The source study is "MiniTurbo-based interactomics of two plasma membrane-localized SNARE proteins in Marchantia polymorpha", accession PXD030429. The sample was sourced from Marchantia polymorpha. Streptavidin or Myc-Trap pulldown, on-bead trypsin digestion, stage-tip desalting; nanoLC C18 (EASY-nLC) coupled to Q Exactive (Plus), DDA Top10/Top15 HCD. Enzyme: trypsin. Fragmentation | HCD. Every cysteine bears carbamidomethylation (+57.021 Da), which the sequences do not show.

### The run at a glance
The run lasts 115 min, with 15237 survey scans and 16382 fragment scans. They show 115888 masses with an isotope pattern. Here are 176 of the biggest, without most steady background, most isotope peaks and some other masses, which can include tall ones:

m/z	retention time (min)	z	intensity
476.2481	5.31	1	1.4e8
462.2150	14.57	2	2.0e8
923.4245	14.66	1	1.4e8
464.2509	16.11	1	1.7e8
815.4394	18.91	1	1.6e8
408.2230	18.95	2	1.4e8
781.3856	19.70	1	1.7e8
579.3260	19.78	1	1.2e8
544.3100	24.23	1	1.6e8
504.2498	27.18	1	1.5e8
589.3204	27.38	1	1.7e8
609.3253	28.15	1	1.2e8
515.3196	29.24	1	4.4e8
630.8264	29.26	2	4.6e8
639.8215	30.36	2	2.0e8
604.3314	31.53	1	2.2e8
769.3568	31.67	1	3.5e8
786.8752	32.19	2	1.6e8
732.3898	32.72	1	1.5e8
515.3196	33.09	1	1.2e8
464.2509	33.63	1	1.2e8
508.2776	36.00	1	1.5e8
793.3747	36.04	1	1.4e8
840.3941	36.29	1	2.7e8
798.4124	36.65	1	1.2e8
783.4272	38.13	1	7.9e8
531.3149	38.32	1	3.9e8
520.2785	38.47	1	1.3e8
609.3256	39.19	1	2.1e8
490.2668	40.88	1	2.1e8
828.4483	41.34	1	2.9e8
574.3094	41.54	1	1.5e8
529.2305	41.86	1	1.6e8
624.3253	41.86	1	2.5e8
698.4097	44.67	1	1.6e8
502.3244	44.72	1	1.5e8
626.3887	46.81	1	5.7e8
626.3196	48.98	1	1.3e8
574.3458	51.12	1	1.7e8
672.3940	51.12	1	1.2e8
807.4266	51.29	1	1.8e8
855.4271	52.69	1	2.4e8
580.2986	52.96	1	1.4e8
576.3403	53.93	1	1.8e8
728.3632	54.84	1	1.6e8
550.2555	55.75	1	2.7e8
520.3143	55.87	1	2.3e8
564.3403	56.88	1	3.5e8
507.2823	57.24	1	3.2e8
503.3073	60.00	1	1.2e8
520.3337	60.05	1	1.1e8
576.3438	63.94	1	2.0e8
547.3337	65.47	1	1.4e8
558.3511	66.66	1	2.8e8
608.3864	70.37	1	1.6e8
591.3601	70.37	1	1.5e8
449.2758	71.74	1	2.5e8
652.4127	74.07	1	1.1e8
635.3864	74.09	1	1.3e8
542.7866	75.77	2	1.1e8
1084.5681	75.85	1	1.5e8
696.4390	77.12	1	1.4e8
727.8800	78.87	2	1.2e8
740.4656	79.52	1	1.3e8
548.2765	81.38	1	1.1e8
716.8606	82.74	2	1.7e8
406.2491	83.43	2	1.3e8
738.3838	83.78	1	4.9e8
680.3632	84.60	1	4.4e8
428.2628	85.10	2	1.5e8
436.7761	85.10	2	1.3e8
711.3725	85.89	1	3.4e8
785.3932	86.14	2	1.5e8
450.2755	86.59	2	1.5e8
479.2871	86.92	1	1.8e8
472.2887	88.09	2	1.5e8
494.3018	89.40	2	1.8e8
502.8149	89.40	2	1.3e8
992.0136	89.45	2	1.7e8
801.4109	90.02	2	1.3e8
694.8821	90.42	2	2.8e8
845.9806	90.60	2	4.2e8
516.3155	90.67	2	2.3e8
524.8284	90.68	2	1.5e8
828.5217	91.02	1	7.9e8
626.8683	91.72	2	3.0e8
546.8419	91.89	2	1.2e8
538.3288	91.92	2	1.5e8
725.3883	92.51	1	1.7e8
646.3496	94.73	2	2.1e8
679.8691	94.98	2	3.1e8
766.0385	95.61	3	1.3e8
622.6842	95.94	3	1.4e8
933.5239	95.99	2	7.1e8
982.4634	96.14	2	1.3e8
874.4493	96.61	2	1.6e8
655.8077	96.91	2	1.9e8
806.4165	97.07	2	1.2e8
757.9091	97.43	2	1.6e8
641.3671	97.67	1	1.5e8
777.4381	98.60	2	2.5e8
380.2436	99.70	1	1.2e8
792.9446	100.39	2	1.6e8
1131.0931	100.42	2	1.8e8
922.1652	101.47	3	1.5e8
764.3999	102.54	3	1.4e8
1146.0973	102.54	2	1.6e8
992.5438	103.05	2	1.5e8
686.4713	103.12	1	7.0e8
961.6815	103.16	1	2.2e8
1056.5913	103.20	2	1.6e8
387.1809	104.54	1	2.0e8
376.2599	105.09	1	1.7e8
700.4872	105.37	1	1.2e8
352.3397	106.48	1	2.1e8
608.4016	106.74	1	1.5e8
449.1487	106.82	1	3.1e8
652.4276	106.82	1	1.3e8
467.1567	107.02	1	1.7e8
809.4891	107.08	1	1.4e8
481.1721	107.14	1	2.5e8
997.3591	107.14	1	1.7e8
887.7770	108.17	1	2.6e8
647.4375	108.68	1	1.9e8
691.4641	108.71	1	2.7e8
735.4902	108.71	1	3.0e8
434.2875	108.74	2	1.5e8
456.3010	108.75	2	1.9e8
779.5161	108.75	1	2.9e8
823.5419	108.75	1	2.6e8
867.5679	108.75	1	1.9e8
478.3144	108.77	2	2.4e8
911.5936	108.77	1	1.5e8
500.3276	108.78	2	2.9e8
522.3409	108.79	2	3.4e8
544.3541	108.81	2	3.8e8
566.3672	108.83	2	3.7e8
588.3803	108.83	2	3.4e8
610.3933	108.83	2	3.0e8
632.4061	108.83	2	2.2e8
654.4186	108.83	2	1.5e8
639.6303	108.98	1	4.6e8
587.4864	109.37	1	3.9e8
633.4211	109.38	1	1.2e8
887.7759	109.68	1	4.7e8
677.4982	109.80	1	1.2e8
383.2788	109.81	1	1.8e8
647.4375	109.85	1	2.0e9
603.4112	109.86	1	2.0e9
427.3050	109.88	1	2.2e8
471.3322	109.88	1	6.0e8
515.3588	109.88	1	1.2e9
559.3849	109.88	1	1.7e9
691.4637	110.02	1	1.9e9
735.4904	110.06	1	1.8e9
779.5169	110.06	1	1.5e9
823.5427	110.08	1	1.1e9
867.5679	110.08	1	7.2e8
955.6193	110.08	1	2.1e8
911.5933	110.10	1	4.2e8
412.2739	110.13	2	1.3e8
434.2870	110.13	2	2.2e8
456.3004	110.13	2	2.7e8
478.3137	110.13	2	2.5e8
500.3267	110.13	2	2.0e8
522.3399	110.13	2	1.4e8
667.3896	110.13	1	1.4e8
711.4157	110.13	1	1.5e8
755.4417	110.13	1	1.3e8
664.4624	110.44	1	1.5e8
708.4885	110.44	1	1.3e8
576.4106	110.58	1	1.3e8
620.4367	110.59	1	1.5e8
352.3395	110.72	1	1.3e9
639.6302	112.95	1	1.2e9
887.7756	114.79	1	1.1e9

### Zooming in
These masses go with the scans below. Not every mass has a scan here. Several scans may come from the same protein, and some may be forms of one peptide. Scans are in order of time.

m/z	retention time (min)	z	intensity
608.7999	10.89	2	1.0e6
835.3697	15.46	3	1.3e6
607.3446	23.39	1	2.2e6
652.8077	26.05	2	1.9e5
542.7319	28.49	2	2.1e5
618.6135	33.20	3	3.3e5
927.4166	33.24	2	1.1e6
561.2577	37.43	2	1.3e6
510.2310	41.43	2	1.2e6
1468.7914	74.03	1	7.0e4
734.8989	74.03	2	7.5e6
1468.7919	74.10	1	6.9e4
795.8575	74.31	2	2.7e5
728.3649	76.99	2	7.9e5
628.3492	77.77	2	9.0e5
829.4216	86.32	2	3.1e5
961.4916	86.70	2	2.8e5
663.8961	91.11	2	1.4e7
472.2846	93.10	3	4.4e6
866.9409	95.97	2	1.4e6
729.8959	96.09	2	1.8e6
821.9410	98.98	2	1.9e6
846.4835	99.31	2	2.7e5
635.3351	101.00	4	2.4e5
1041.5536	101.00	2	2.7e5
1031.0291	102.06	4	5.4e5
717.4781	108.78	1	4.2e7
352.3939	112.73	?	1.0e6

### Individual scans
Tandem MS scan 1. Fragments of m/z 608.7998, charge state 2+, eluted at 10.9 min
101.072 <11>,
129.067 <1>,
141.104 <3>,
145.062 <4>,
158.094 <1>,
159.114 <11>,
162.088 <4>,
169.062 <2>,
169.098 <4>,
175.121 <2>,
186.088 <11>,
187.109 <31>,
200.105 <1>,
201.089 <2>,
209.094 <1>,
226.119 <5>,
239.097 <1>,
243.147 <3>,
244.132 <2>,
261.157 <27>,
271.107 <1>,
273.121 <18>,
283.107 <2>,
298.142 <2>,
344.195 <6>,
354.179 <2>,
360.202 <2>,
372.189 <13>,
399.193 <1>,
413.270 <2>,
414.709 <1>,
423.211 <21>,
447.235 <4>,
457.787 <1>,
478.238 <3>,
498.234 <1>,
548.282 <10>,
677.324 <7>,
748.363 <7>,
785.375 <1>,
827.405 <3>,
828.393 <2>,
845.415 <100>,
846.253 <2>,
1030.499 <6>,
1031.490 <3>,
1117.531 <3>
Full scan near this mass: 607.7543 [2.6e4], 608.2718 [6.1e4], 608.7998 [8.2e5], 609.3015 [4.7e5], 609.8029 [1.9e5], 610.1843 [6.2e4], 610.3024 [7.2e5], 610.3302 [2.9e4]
Call: VSGQPAETSGQR, confident
From: BHLH domain-containing protein (AXG93_1154s2110, A0A176WTB0)
Identified fragments:
mz,ion
101.072,imm(Q)
145.062,int(SG)
158.094,y1-NH3
159.114,a2
169.098,b2-H2O
175.121,y1
186.088,int(GQ)
187.109,b2
201.089,int(AE)
226.119,b3-H2O
244.132,b3
273.121,int(SGQ)
298.142,int(PAE)
344.195,a4
354.179,b4-H2O
360.202,y3
372.189,b4
399.193,int(PAET)
423.211,y8(2+)
447.235,y4
478.238,y9-H2O(2+)
548.282,y5
677.324,y6
748.363,y7
827.405,y8-H2O
828.393,y8-NH3
845.415,y8
1030.499,y10
1117.531,y11

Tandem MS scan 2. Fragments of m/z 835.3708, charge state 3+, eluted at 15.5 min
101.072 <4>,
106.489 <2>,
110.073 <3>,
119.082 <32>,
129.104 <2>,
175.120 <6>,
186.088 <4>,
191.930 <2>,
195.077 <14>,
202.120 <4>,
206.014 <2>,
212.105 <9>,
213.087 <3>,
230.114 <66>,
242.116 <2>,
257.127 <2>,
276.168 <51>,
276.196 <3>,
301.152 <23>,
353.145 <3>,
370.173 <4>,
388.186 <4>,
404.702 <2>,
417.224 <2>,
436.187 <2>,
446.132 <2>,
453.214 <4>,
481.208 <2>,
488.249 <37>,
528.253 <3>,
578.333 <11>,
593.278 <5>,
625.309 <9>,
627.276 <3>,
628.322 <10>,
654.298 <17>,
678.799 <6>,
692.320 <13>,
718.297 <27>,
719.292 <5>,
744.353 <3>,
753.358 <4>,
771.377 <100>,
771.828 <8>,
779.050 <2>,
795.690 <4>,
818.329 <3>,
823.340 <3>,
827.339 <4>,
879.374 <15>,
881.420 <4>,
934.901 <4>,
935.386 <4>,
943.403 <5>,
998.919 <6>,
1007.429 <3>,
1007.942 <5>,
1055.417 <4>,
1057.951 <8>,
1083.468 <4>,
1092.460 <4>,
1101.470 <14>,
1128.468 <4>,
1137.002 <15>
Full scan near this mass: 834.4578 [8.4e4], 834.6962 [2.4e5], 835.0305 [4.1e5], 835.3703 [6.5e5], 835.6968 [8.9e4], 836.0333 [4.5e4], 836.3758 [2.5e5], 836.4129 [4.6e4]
Call: TQASTQQSQGEGDTSDQQHPDTR as its M+2 isotope, probable
From: BHLH domain-containing protein (AXG93_1154s2110, A0A176WTB0)
Identified fragments:
mz,ion
101.072,imm(Q)
110.073,imm(H)
175.120,y1
186.088,int(QG)
202.120,a2
212.105,b2-H2O
213.087,b2-NH3
230.114,b2
257.127,int(QQ)
276.168,y2
301.152,b3
370.173,b4-H2O
388.186,b4
488.249,y4
625.309,y5
678.799,y12(2+)
753.358,y6
771.828,y14(2+)
827.339,y15-NH3(2+)
879.374,y16(2+)
881.420,y7
934.901,y17-NH3(2+)
943.403,y17(2+)
998.919,b19-H2O(2+)
1007.429,y18(2+)
1057.951,y19(2+)
1092.460,y20-H2O(2+)
1101.470,y20(2+)
1128.468,y21-NH3(2+)
1137.002,y21(2+)

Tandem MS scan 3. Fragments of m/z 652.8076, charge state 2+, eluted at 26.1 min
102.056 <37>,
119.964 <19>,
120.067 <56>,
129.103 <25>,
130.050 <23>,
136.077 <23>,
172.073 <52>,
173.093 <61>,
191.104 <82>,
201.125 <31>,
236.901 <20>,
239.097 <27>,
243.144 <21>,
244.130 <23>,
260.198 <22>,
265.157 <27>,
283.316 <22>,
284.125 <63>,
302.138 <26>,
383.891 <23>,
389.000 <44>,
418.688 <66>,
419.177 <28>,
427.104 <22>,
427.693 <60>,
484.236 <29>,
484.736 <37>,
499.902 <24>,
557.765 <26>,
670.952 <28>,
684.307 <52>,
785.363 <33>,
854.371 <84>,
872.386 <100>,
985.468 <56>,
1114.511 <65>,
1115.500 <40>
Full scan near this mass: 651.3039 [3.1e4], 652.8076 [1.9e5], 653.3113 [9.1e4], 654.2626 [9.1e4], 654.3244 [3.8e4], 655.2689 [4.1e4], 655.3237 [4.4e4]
Call: RGGSGPGDTSIEAT, probable
From: BHLH domain-containing protein (AXG93_1154s2110, A0A176WTB0)
Identified fragments:
mz,ion
102.056,y1-H2O
120.067,y1
173.093,y2-H2O
191.104,y2
201.125,int(SI)
302.138,y3-H2O
427.693,b10-H2O(2+)
484.236,b11-H2O(2+)
557.765,b12(2+)
684.307,b8
785.363,b9
854.371,b10-H2O
872.386,b10
985.468,b11
1114.511,b12

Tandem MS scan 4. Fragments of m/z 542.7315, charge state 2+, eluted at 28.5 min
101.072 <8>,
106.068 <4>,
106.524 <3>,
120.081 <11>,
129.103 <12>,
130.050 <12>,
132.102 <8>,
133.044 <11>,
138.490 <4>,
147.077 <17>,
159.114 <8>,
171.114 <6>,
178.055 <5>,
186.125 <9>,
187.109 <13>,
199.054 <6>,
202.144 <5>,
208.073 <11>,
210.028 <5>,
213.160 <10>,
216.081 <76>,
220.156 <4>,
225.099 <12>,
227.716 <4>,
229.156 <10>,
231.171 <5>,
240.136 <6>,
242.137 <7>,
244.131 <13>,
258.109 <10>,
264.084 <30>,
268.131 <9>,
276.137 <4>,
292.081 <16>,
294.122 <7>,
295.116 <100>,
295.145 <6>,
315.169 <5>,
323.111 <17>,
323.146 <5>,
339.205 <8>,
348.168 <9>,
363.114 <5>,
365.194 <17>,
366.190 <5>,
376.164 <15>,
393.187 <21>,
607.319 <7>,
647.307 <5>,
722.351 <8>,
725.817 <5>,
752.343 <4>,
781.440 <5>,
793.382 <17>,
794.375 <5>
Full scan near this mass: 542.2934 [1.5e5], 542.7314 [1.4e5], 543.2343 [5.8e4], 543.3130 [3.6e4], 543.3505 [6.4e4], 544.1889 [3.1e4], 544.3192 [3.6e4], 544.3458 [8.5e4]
Call: unassigned

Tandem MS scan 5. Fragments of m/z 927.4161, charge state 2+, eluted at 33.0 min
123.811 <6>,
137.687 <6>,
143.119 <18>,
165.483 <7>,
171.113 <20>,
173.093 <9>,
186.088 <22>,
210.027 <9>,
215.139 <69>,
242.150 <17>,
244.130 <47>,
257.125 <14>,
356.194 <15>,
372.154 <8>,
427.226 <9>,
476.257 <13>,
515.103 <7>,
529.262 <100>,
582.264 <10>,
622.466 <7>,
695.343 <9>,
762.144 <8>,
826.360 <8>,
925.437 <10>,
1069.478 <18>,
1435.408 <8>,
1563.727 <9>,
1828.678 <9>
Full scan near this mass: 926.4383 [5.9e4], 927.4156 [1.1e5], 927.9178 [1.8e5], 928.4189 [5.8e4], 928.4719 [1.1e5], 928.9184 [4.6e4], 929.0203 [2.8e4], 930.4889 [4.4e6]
Call: AVANADENGSTELSHNPQ, confident
From: BHLH domain-containing protein (AXG93_1154s2110, A0A176WTB0)
Identified fragments:
mz,ion
143.119,a2
171.113,b2
242.150,b3
244.130,y2
257.125,int(ANA)
356.194,b4
372.154,int(ANAD)
427.226,b5
582.264,y5
695.343,y6
925.437,y8
1069.478,y10

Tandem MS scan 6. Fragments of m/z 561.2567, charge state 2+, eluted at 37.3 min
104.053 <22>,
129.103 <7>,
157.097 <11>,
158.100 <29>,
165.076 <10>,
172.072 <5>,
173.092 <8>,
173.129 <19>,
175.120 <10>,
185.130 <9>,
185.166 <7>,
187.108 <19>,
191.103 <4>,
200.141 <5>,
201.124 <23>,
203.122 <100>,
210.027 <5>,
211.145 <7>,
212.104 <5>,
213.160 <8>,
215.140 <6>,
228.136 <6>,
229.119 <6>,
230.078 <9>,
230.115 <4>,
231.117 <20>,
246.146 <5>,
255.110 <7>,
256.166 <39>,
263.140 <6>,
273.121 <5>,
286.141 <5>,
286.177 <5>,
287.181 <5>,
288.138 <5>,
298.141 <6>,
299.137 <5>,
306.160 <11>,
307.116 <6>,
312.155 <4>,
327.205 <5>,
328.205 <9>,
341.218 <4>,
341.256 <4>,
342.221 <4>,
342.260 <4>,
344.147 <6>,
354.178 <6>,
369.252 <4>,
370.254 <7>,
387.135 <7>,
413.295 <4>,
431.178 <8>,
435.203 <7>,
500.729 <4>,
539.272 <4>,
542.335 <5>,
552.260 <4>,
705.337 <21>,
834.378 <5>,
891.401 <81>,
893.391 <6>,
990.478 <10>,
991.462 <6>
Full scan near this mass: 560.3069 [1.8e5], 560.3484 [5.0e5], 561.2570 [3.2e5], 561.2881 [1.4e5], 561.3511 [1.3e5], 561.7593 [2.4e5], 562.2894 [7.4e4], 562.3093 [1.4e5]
Call: MVGEGNVEMR, confident
From: BHLH domain-containing protein (AXG93_1154s2110, A0A176WTB0)
Identified fragments:
mz,ion
104.053,imm(M)
129.103,int(VG-CO)
157.097,int(VG)
172.072,int(GN)
175.120,y1
201.124,int(VE-CO)
203.122,a2
229.119,int(VE)
231.117,b2
286.141,int(VGE)
288.138,b3
306.160,y2
435.203,y3
705.337,y6
834.378,y7
891.401,y8
990.478,y9

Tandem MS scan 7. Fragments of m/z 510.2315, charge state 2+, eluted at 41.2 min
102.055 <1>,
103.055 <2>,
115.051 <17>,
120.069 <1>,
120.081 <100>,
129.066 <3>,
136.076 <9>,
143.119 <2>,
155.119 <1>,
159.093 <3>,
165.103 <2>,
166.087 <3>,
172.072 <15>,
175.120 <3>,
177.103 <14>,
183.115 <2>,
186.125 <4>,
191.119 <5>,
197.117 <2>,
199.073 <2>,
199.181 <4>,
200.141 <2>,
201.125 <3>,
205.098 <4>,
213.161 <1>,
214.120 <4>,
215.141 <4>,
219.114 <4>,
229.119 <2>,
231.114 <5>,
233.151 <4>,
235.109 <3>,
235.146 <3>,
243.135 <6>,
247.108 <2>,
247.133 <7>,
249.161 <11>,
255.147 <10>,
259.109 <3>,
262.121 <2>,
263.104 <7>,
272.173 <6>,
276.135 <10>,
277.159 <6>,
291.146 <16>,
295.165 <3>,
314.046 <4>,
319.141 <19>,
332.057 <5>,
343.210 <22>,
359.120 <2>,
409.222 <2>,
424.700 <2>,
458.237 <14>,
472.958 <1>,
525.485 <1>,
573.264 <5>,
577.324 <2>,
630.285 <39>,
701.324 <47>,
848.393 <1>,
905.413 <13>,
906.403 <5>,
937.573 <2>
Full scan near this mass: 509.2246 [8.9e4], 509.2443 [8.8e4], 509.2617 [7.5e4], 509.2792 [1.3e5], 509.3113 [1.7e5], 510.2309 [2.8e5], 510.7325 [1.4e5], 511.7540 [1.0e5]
Call: none found

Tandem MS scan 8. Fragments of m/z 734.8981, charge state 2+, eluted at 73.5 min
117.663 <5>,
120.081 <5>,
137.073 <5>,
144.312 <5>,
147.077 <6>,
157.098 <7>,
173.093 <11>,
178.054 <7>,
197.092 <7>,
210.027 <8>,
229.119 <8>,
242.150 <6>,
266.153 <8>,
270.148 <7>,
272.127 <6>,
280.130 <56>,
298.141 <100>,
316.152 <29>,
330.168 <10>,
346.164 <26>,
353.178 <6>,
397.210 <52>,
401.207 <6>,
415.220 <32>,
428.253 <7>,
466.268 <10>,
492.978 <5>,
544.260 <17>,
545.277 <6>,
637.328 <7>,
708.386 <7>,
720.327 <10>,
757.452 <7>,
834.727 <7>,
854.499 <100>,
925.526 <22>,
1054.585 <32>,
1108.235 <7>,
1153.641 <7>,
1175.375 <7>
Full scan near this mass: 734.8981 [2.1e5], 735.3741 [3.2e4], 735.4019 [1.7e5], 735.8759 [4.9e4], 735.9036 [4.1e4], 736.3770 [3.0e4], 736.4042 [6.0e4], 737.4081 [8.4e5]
Call: [Acetyl]-ATTVEAPPATVIEK, probable
From: UTP--glucose-1-phosphate uridylyltransferase (AXG93_267s1180, A0A176VMI2)
Identified fragments:
mz,ion
173.093,int(AT)
197.092,b2-H2O
229.119,int(VE)
270.148,int(PAT)
298.141,b3-H2O
316.152,b3
330.168,int(TVE)
397.210,b4-H2O
415.220,b4
466.268,int(PPATV)
544.260,b5
757.452,y7
854.499,y8
925.526,y9
1054.585,y10
1153.641,y11

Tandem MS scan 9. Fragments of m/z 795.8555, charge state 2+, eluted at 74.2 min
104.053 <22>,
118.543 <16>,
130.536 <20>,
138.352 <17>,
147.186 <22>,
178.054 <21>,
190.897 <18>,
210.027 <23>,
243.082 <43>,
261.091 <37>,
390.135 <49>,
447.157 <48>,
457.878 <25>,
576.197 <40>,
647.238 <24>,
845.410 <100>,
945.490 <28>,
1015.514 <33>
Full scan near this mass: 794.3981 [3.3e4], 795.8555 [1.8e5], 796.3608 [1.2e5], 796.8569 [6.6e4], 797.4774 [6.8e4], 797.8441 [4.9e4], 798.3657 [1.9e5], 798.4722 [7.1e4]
Call: [Acetyl]-SMEGEAVGADVEAAGR, probable
From: Nucleoporin Nup133/Nup155-like N-terminal domain-containing protein (AXG93_4031s1120, A0A176WFD6)
Identified fragments:
mz,ion
104.053,imm(M)
243.082,b2-H2O
261.091,b2
390.135,b3
447.157,b4
576.197,b5
647.238,b6
845.410,y9
1015.514,y11

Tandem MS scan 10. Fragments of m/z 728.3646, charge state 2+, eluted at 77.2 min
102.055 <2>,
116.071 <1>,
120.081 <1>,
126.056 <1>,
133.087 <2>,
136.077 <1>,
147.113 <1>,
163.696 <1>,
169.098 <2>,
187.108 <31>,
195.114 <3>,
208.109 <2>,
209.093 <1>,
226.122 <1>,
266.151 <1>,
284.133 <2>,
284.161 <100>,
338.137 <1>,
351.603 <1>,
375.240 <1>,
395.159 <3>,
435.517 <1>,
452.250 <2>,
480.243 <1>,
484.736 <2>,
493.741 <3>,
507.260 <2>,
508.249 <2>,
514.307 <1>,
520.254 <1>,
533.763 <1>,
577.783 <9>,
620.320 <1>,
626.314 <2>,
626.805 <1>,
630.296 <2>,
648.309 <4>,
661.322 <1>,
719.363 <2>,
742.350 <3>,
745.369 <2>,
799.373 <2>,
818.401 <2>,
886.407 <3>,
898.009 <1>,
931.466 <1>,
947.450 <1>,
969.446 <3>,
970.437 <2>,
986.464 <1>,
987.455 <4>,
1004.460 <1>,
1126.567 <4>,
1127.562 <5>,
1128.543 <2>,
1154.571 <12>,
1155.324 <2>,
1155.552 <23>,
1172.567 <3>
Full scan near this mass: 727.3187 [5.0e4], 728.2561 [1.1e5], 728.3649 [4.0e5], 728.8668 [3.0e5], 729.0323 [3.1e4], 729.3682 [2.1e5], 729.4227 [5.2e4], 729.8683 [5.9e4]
Call: QPEGLPHGSTPAPPA, probable
From: BHLH domain-containing protein (AXG93_1154s2110, A0A176WTB0)
Identified fragments:
mz,ion
102.055,imm(E)
169.098,y2-H2O
187.108,y2
195.114,int(PP)
208.109,b2-H2O
209.093,b2-NH3
226.122,b2
266.151,y3-H2O
284.161,y3
338.137,b3-NH3
395.159,b4-NH3
452.250,y5
493.741,b10-H2O(2+)
507.260,b5-H2O
508.249,b5-NH3
577.783,b12-H2O(2+)
626.314,b13-H2O(2+)
626.805,b13-NH3(2+)
719.363,precursor-H2O(2+)
742.350,b7-NH3
799.373,b8-NH3
886.407,b9-NH3
931.466,y10
986.464,b10-H2O
987.455,b10-NH3
1004.460,b10
1154.571,b12-H2O
1155.552,b12-NH3
1172.567,b12

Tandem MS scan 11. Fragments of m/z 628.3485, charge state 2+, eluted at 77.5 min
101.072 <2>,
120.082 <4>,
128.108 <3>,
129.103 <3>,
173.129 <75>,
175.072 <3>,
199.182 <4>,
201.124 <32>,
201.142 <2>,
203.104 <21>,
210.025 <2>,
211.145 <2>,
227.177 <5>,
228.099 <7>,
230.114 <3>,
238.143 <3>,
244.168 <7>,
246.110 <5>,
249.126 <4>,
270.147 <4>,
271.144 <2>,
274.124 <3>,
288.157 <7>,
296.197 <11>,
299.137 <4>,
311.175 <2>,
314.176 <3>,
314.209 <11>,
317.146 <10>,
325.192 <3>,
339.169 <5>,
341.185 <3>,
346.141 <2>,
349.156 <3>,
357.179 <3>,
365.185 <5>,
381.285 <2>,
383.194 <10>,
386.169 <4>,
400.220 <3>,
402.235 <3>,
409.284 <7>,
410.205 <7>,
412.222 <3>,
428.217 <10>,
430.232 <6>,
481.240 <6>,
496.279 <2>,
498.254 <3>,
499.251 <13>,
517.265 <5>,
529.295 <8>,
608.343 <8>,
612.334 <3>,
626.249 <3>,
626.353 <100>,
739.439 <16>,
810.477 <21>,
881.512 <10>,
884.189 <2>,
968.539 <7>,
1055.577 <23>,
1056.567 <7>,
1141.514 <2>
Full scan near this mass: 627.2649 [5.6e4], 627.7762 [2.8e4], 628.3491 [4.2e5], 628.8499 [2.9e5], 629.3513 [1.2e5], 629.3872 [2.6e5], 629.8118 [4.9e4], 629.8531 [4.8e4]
Call: SISSAALPPSTPK, confident
From: BHLH domain-containing protein (AXG93_1154s2110, A0A176WTB0)
Identified fragments:
mz,ion
129.103,y1-H2O
173.129,a2
175.072,int(SS)
201.124,b2
211.145,int(LP)
228.099,int(SSA-H2O)
230.114,int(SAA)
244.168,y2
246.110,int(SSA)
270.147,b3-H2O
288.157,b3
317.146,int(SSAA)
357.179,b4-H2O
383.194,int(PPST)
428.217,b5-H2O
499.251,b6-H2O
517.265,b6
529.295,y5
608.343,y6-H2O
612.334,b7-H2O
626.353,y6
739.439,y7
810.477,y8
881.512,y9
968.539,y10
1055.577,y11

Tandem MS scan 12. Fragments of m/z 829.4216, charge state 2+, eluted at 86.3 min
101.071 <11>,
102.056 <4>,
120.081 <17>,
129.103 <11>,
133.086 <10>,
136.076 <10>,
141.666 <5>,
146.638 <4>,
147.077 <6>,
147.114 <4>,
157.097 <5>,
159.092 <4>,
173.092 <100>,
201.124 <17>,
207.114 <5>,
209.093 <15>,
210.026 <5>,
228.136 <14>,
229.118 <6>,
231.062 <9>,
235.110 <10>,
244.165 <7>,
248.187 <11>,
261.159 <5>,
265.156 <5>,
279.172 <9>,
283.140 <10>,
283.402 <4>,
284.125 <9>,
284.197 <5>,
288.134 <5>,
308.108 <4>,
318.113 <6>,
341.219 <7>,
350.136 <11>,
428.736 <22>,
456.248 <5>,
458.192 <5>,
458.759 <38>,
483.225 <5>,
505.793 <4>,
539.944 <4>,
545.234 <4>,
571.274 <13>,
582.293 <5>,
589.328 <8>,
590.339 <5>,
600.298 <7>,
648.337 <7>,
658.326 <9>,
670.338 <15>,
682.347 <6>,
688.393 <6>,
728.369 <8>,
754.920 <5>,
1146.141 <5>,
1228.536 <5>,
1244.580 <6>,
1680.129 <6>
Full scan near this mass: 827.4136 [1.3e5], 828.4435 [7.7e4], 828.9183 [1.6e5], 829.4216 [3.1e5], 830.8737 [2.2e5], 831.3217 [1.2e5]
Call: no confident match

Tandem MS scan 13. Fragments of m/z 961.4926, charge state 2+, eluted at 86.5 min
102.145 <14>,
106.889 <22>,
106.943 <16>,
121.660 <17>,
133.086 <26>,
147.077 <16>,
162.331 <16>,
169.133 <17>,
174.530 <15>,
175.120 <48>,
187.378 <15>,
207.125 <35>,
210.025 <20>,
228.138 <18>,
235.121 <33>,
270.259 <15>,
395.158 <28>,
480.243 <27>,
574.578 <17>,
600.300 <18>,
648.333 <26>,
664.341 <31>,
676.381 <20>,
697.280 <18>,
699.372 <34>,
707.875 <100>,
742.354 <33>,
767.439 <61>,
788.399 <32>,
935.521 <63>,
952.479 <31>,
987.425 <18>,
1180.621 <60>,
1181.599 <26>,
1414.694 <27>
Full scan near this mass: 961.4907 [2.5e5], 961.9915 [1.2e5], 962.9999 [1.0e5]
Call: [Gln->pyro-Glu]-QPEGLPHGSTPAPPAVVER, probable
From: BHLH domain-containing protein (AXG93_1154s2110, A0A176WTB0)
Identified fragments:
mz,ion
175.120,y1
207.125,int(PH-CO)
235.121,int(PH)
395.158,b4
699.372,y14-NH3(2+)
707.875,y14(2+)
742.354,b7
767.439,y7
935.521,y9
952.479,precursor-H2O(2+)
1180.621,y12

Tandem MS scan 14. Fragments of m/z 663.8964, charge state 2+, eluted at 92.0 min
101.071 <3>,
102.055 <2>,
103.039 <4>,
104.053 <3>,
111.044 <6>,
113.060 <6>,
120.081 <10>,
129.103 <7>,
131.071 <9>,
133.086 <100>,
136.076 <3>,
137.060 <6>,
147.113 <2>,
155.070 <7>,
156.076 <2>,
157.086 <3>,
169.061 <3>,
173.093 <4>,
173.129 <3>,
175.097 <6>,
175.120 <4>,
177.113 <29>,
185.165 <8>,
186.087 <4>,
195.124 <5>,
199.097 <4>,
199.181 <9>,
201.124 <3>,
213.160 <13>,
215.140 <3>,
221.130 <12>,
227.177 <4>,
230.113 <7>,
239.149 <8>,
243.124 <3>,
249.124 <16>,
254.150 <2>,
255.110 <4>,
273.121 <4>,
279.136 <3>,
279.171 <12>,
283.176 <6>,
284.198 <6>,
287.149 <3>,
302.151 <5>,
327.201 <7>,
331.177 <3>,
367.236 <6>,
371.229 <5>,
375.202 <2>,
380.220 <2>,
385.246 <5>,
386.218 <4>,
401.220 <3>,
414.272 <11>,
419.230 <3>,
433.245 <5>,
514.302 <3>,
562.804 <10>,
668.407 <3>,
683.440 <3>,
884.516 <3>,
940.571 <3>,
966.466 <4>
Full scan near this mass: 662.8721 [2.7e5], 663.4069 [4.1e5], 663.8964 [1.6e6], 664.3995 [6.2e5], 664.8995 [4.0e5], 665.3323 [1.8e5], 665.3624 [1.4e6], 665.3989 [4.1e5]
Call: GQSLSGIAVVPVAK as its M+1 isotope, possible
From: MHD domain-containing protein (Mp_7g15640, A0AAF6C016), if the peptide is right
Identified fragments:
mz,ion
101.071,imm(Q)
129.103,y1-H2O
147.113,y1
169.061,b2-NH3
186.087,b2
201.124,y2-NH3
255.110,b3-H2O
273.121,b3
414.272,y4
683.440,y7
940.571,y10

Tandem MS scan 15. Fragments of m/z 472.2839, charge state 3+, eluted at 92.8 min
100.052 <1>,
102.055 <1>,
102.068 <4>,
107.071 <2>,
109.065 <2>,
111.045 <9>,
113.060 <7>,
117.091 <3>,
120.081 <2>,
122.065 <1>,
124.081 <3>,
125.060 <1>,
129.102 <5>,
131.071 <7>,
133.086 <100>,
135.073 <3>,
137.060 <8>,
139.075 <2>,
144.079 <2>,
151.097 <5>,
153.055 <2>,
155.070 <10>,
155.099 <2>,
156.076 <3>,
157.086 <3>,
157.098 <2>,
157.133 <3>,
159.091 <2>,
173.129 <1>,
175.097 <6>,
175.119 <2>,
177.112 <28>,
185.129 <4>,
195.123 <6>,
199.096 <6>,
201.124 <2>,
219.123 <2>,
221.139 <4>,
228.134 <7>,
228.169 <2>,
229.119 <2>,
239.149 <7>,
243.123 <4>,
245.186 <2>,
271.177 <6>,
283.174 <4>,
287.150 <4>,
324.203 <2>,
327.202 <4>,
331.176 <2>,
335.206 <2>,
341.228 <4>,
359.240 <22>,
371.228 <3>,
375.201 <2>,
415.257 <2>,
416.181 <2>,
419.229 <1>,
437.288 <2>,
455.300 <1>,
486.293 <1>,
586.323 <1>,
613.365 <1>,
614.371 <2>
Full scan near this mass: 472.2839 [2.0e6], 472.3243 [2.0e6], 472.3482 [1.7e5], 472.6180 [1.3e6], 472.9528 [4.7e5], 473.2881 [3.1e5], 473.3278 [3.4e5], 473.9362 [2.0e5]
Call: unassigned

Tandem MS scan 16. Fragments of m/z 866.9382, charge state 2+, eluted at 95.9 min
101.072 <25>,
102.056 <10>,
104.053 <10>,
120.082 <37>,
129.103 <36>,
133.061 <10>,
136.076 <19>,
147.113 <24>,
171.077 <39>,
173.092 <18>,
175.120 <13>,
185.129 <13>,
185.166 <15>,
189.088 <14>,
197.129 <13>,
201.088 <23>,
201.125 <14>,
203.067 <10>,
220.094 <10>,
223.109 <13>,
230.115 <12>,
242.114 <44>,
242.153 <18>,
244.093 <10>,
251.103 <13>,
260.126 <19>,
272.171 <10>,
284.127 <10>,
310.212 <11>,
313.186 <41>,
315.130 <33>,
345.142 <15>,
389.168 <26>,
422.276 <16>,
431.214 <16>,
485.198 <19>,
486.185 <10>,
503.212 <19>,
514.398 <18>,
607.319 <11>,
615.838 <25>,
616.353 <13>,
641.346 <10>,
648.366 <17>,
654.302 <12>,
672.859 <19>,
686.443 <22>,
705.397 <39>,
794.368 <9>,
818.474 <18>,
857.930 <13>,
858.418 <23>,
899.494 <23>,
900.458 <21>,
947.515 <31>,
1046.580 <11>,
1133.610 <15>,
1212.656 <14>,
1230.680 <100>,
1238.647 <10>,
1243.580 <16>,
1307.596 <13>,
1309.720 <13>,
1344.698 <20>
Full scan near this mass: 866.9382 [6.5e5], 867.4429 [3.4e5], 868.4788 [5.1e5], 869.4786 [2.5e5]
Call: TSAENPSVELGPEFKK, confident
From: UTP--glucose-1-phosphate uridylyltransferase (AXG93_267s1180, A0A176VMI2)
Identified fragments:
mz,ion
102.056,imm(E)
120.082,imm(F)
129.103,y1-H2O
147.113,y1
171.077,b2-H2O
173.092,int(AE-CO)
189.088,b2
201.088,int(AE)
242.114,b3-H2O
244.093,int(EN)
260.126,b3
315.130,int(AEN)
389.168,b4
422.276,y3
485.198,b5-H2O
486.185,b5-NH3
503.212,b5
607.319,y11-NH3(2+)
615.838,y11(2+)
648.366,y5
672.859,y12(2+)
705.397,y6
818.474,y7
857.930,precursor-H2O(2+)
858.418,precursor-NH3(2+)
947.515,y8
1046.580,y9
1133.610,y10
1212.656,y11-H2O
1230.680,y11
1344.698,y12

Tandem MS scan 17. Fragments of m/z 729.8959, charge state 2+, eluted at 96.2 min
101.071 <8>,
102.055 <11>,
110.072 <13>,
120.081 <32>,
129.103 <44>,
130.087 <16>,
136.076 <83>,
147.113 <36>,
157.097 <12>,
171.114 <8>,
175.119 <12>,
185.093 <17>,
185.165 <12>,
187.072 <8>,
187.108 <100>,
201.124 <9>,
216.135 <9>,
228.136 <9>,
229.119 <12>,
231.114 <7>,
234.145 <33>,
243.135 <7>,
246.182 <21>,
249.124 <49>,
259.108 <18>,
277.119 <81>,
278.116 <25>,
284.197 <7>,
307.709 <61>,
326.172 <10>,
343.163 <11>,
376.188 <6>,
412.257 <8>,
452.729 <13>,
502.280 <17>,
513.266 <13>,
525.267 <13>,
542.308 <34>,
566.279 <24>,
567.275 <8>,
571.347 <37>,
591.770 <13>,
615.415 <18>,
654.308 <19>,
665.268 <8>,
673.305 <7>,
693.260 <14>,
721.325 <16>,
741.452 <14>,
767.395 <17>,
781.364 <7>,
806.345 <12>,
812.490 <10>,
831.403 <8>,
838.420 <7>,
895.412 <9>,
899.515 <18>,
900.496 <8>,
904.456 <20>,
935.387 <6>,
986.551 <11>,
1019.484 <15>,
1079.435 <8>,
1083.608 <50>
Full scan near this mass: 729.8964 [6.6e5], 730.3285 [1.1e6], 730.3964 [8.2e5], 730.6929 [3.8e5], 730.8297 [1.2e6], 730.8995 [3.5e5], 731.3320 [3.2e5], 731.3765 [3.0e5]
Call: EFVPSSAGLPIDVK, confident
From: BHLH domain-containing protein (AXG93_1154s2110, A0A176WTB0)
Identified fragments:
mz,ion
102.055,a1
120.081,imm(F)
129.103,y1-H2O
130.087,y1-NH3
147.113,y1
246.182,y2
249.124,a2
259.108,b2-H2O
277.119,b2
326.172,int(PID)
343.163,int(PSSA)
376.188,b3
513.266,int(PSSAGL)
542.308,y11(2+)
571.347,y5
741.452,y7
812.490,y8
899.515,y9
986.551,y10
1083.608,y11

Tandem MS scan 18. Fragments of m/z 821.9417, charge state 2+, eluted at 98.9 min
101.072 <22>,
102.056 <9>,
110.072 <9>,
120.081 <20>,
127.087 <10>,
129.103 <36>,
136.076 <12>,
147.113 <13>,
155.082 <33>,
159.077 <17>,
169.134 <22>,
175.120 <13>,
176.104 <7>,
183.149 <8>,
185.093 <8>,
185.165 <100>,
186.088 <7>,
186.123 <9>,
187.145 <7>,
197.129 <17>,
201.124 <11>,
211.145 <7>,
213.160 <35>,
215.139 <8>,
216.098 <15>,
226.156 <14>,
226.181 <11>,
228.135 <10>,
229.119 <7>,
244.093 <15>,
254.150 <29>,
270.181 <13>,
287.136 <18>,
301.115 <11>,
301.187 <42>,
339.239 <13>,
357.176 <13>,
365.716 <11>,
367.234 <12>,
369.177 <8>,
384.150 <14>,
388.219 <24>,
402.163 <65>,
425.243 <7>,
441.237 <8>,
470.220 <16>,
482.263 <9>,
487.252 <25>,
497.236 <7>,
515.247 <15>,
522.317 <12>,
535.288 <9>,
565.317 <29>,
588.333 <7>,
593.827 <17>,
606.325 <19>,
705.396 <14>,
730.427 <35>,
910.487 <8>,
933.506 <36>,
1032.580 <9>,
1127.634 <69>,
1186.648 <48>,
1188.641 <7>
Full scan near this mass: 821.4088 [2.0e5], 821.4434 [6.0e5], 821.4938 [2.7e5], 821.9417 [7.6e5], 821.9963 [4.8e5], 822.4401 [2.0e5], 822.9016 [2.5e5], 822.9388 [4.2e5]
Call: unidentified

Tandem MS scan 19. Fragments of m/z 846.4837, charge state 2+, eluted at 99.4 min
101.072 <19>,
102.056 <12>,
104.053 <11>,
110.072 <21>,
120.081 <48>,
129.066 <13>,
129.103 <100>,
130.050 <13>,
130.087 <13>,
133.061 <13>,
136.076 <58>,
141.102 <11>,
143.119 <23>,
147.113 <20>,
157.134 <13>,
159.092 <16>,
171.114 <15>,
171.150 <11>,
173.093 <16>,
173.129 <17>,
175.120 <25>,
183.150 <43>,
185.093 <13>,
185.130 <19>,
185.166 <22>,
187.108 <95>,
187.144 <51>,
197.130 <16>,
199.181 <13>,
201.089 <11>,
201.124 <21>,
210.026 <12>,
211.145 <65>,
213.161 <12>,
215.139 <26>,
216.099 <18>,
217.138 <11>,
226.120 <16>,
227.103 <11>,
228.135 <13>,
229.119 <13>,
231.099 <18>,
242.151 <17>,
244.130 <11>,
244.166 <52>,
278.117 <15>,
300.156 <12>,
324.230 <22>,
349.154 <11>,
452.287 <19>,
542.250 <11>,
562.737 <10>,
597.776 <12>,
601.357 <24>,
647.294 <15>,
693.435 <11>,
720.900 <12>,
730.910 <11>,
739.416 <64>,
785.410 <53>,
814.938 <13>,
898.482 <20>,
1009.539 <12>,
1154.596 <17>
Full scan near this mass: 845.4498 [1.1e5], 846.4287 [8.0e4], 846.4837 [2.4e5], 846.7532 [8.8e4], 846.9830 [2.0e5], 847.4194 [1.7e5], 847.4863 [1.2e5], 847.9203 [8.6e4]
Call: TLPLLQQLPEDSLPK, probable
From: Cyclic nucleotide-binding domain-containing protein (AXG93_4620s1370, A0A176VY60)
Identified fragments:
mz,ion
101.072,imm(Q)
102.056,imm(E)
129.103,y1-H2O
130.087,y1-NH3
147.113,y1
187.144,a2
197.130,b2-H2O
215.139,b2
244.166,y2
324.230,int(LPL)
452.287,int(PLLQ)
542.250,int(PEDSL)
693.435,int(PLLQQL)
730.910,y13-NH3(2+)
739.416,y13(2+)
785.410,y7
898.482,y8
1009.539,y9-NH3
1154.596,y10

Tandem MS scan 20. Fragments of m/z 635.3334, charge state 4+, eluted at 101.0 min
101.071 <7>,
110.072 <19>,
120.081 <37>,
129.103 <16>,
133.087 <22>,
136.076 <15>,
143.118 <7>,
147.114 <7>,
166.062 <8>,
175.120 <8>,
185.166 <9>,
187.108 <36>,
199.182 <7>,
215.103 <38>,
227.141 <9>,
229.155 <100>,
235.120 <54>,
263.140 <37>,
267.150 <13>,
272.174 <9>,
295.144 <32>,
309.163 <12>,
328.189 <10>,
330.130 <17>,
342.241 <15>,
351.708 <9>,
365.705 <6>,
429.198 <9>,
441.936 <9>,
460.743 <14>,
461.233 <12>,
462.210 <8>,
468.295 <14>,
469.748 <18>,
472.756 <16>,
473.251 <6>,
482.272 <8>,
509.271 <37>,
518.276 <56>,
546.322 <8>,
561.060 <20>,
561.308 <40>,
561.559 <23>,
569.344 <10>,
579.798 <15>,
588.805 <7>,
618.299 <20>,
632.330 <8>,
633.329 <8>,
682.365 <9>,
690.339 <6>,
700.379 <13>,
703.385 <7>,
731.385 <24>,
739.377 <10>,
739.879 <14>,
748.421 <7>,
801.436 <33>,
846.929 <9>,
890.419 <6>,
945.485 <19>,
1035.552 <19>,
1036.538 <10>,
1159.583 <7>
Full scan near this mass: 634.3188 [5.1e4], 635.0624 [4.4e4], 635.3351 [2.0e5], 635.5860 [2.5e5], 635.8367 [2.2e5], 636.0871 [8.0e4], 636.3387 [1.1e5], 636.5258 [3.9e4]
Call: QGVGHVGLVDVDVLDPHTMTPVPR, confident
From: AMP-dependent synthetase/ligase domain-containing protein (AXG93_1040s1010, A0A176VFR8)
Identified fragments:
mz,ion
101.071,a1
110.072,imm(H)
175.120,y1
187.108,int(VD-CO)
215.103,int(VD)
235.120,int(PH)
267.150,b3-H2O
272.174,y2
309.163,b7-H2O(2+)
328.189,int(LVD)
330.130,int(DVD)
365.705,b8-H2O(2+)
429.198,int(VDVD)
460.743,y8-H2O(2+)
461.233,b5-H2O
462.210,b5-NH3
468.295,y4
469.748,y8(2+)
472.756,b10-H2O(2+)
473.251,b10-NH3(2+)
509.271,y9-H2O(2+)
518.276,y9(2+)
569.344,y5
579.798,b12-H2O(2+)
588.805,b12(2+)
618.299,b7-NH3
632.330,y11(2+)
682.365,y6-H2O
700.379,y6
731.385,b8-NH3
739.377,y13(2+)
739.879,y13(2+) 13C
748.421,b8
801.436,y7
945.485,b10-NH3
1035.552,y9
1159.583,b12-NH3

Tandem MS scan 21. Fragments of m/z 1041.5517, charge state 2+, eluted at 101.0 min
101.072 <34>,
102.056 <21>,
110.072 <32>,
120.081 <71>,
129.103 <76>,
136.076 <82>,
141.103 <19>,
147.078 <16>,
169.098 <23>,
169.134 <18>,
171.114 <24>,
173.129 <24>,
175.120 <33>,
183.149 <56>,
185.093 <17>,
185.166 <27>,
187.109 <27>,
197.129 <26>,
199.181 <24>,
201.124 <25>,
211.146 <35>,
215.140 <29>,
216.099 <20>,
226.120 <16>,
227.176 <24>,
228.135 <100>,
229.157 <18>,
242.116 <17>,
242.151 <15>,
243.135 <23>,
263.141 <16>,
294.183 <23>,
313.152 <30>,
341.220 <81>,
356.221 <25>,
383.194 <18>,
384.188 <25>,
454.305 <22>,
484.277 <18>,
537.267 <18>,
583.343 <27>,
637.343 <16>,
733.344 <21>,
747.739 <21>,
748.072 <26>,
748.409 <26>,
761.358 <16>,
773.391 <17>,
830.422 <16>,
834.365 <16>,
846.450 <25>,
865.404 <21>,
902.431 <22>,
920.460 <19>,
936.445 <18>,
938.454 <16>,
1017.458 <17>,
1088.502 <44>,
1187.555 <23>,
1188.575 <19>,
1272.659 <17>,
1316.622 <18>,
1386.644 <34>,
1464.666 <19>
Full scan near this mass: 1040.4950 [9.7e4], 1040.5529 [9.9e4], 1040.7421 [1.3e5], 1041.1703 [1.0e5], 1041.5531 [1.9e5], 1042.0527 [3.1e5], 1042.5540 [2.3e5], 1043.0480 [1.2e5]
Call: VQLLEIAQVADEHVNEFK, confident
From: UTP--glucose-1-phosphate uridylyltransferase (AXG93_267s1180, A0A176VMI2)
Identified fragments:
mz,ion
101.072,imm(Q)
102.056,imm(E)
110.072,imm(H)
120.081,imm(F)
129.103,y1-H2O
228.135,b2
294.183,y2
341.220,b3
454.305,b4
484.277,int(QLLE)
537.267,y4
583.343,b5
773.391,y6
902.431,y7
1017.458,y8
1088.502,y9
1187.555,y10
1386.644,y12

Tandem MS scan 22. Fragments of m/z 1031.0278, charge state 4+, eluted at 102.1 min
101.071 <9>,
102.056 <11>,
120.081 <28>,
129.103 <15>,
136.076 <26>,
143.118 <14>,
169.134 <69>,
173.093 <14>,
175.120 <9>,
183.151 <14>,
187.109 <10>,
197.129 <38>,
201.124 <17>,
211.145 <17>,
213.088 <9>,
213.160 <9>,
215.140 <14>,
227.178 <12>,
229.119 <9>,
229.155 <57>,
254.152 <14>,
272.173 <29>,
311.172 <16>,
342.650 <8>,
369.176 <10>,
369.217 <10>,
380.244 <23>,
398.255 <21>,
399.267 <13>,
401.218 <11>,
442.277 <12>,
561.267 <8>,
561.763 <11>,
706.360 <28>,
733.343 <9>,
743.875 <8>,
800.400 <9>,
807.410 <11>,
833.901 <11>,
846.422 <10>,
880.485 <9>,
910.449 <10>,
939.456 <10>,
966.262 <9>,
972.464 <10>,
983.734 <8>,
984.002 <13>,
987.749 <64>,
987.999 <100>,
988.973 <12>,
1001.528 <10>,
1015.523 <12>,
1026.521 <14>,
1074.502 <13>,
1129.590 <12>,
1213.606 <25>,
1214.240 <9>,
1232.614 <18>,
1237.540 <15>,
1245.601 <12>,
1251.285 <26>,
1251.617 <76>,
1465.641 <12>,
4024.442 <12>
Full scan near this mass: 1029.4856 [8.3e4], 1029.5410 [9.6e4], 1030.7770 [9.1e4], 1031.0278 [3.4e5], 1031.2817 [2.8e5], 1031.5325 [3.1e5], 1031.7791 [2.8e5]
Call: no confident match

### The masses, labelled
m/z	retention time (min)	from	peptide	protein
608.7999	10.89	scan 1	VSGQPAETSGQR	BHLH domain-containing protein (A0A176WTB0)
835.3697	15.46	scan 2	TQASTQQSQGEGDTSDQQHPDTR as its M+2 isotope	BHLH domain-containing protein (A0A176WTB0)
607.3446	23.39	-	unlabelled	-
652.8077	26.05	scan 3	RGGSGPGDTSIEAT	BHLH domain-containing protein (A0A176WTB0)
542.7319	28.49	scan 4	unlabelled	-
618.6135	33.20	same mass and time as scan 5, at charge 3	AVANADENGSTELSHNPQ	BHLH domain-containing protein (A0A176WTB0)
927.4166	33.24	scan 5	AVANADENGSTELSHNPQ	BHLH domain-containing protein (A0A176WTB0)
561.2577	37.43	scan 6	MVGEGNVEMR	BHLH domain-containing protein (A0A176WTB0)
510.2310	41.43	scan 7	unlabelled	-
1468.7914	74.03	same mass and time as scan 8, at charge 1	[Acetyl]-ATTVEAPPATVIEK	UTP--glucose-1-phosphate uridylyltransferase (A0A176VMI2)
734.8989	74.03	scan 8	[Acetyl]-ATTVEAPPATVIEK	UTP--glucose-1-phosphate uridylyltransferase (A0A176VMI2)
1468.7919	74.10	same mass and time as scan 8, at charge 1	[Acetyl]-ATTVEAPPATVIEK	UTP--glucose-1-phosphate uridylyltransferase (A0A176VMI2)
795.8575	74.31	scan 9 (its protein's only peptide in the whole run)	[Acetyl]-SMEGEAVGADVEAAGR	Nucleoporin Nup133/Nup155-like N-terminal domain-containing protein (A0A176WFD6) (rests on one peptide)
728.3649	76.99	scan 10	QPEGLPHGSTPAPPA	BHLH domain-containing protein (A0A176WTB0)
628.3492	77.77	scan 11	SISSAALPPSTPK	BHLH domain-containing protein (A0A176WTB0)
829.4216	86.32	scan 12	unlabelled	-
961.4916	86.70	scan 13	[Gln->pyro-Glu]-QPEGLPHGSTPAPPAVVER	BHLH domain-containing protein (A0A176WTB0)
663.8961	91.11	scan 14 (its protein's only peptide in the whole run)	GQSLSGIAVVPVAK as its M+1 isotope (uncertain)	MHD domain-containing protein (A0AAF6C016), if the peptide is right (rests on one peptide)
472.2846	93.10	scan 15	unlabelled	-
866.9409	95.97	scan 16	TSAENPSVELGPEFKK	UTP--glucose-1-phosphate uridylyltransferase (A0A176VMI2)
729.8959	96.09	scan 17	EFVPSSAGLPIDVK	BHLH domain-containing protein (A0A176WTB0)
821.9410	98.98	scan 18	unlabelled	-
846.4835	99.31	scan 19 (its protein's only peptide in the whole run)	TLPLLQQLPEDSLPK	Cyclic nucleotide-binding domain-containing protein (A0A176VY60) (rests on one peptide)
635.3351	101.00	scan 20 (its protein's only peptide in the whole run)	QGVGHVGLVDVDVLDPHTMTPVPR	AMP-dependent synthetase/ligase domain-containing protein (A0A176VFR8) (rests on one peptide)
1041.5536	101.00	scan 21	VQLLEIAQVADEHVNEFK	UTP--glucose-1-phosphate uridylyltransferase (A0A176VMI2)
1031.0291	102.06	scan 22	unlabelled	-
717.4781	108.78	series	likely an ethoxylated polymer, in a series with steps of C2H4O	-
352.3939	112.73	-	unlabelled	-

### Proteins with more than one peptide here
- Scans 1, 2, 3, 5, 6, 10, 11, 13 and 17: 9 peptides of BHLH domain-containing protein (AXG93_1154s2110, A0A176WTB0). These scans cover residues 161-179, 215-224, 471-484, 494-507, 520-537, 636-658 and 793-817 of its 850 residues.
- Scans 8, 16 and 21: 3 peptides of UTP--glucose-1-phosphate uridylyltransferase (AXG93_267s1180, A0A176VMI2). These scans cover residues 2-15, 272-289 and 392-407 of its 476 residues.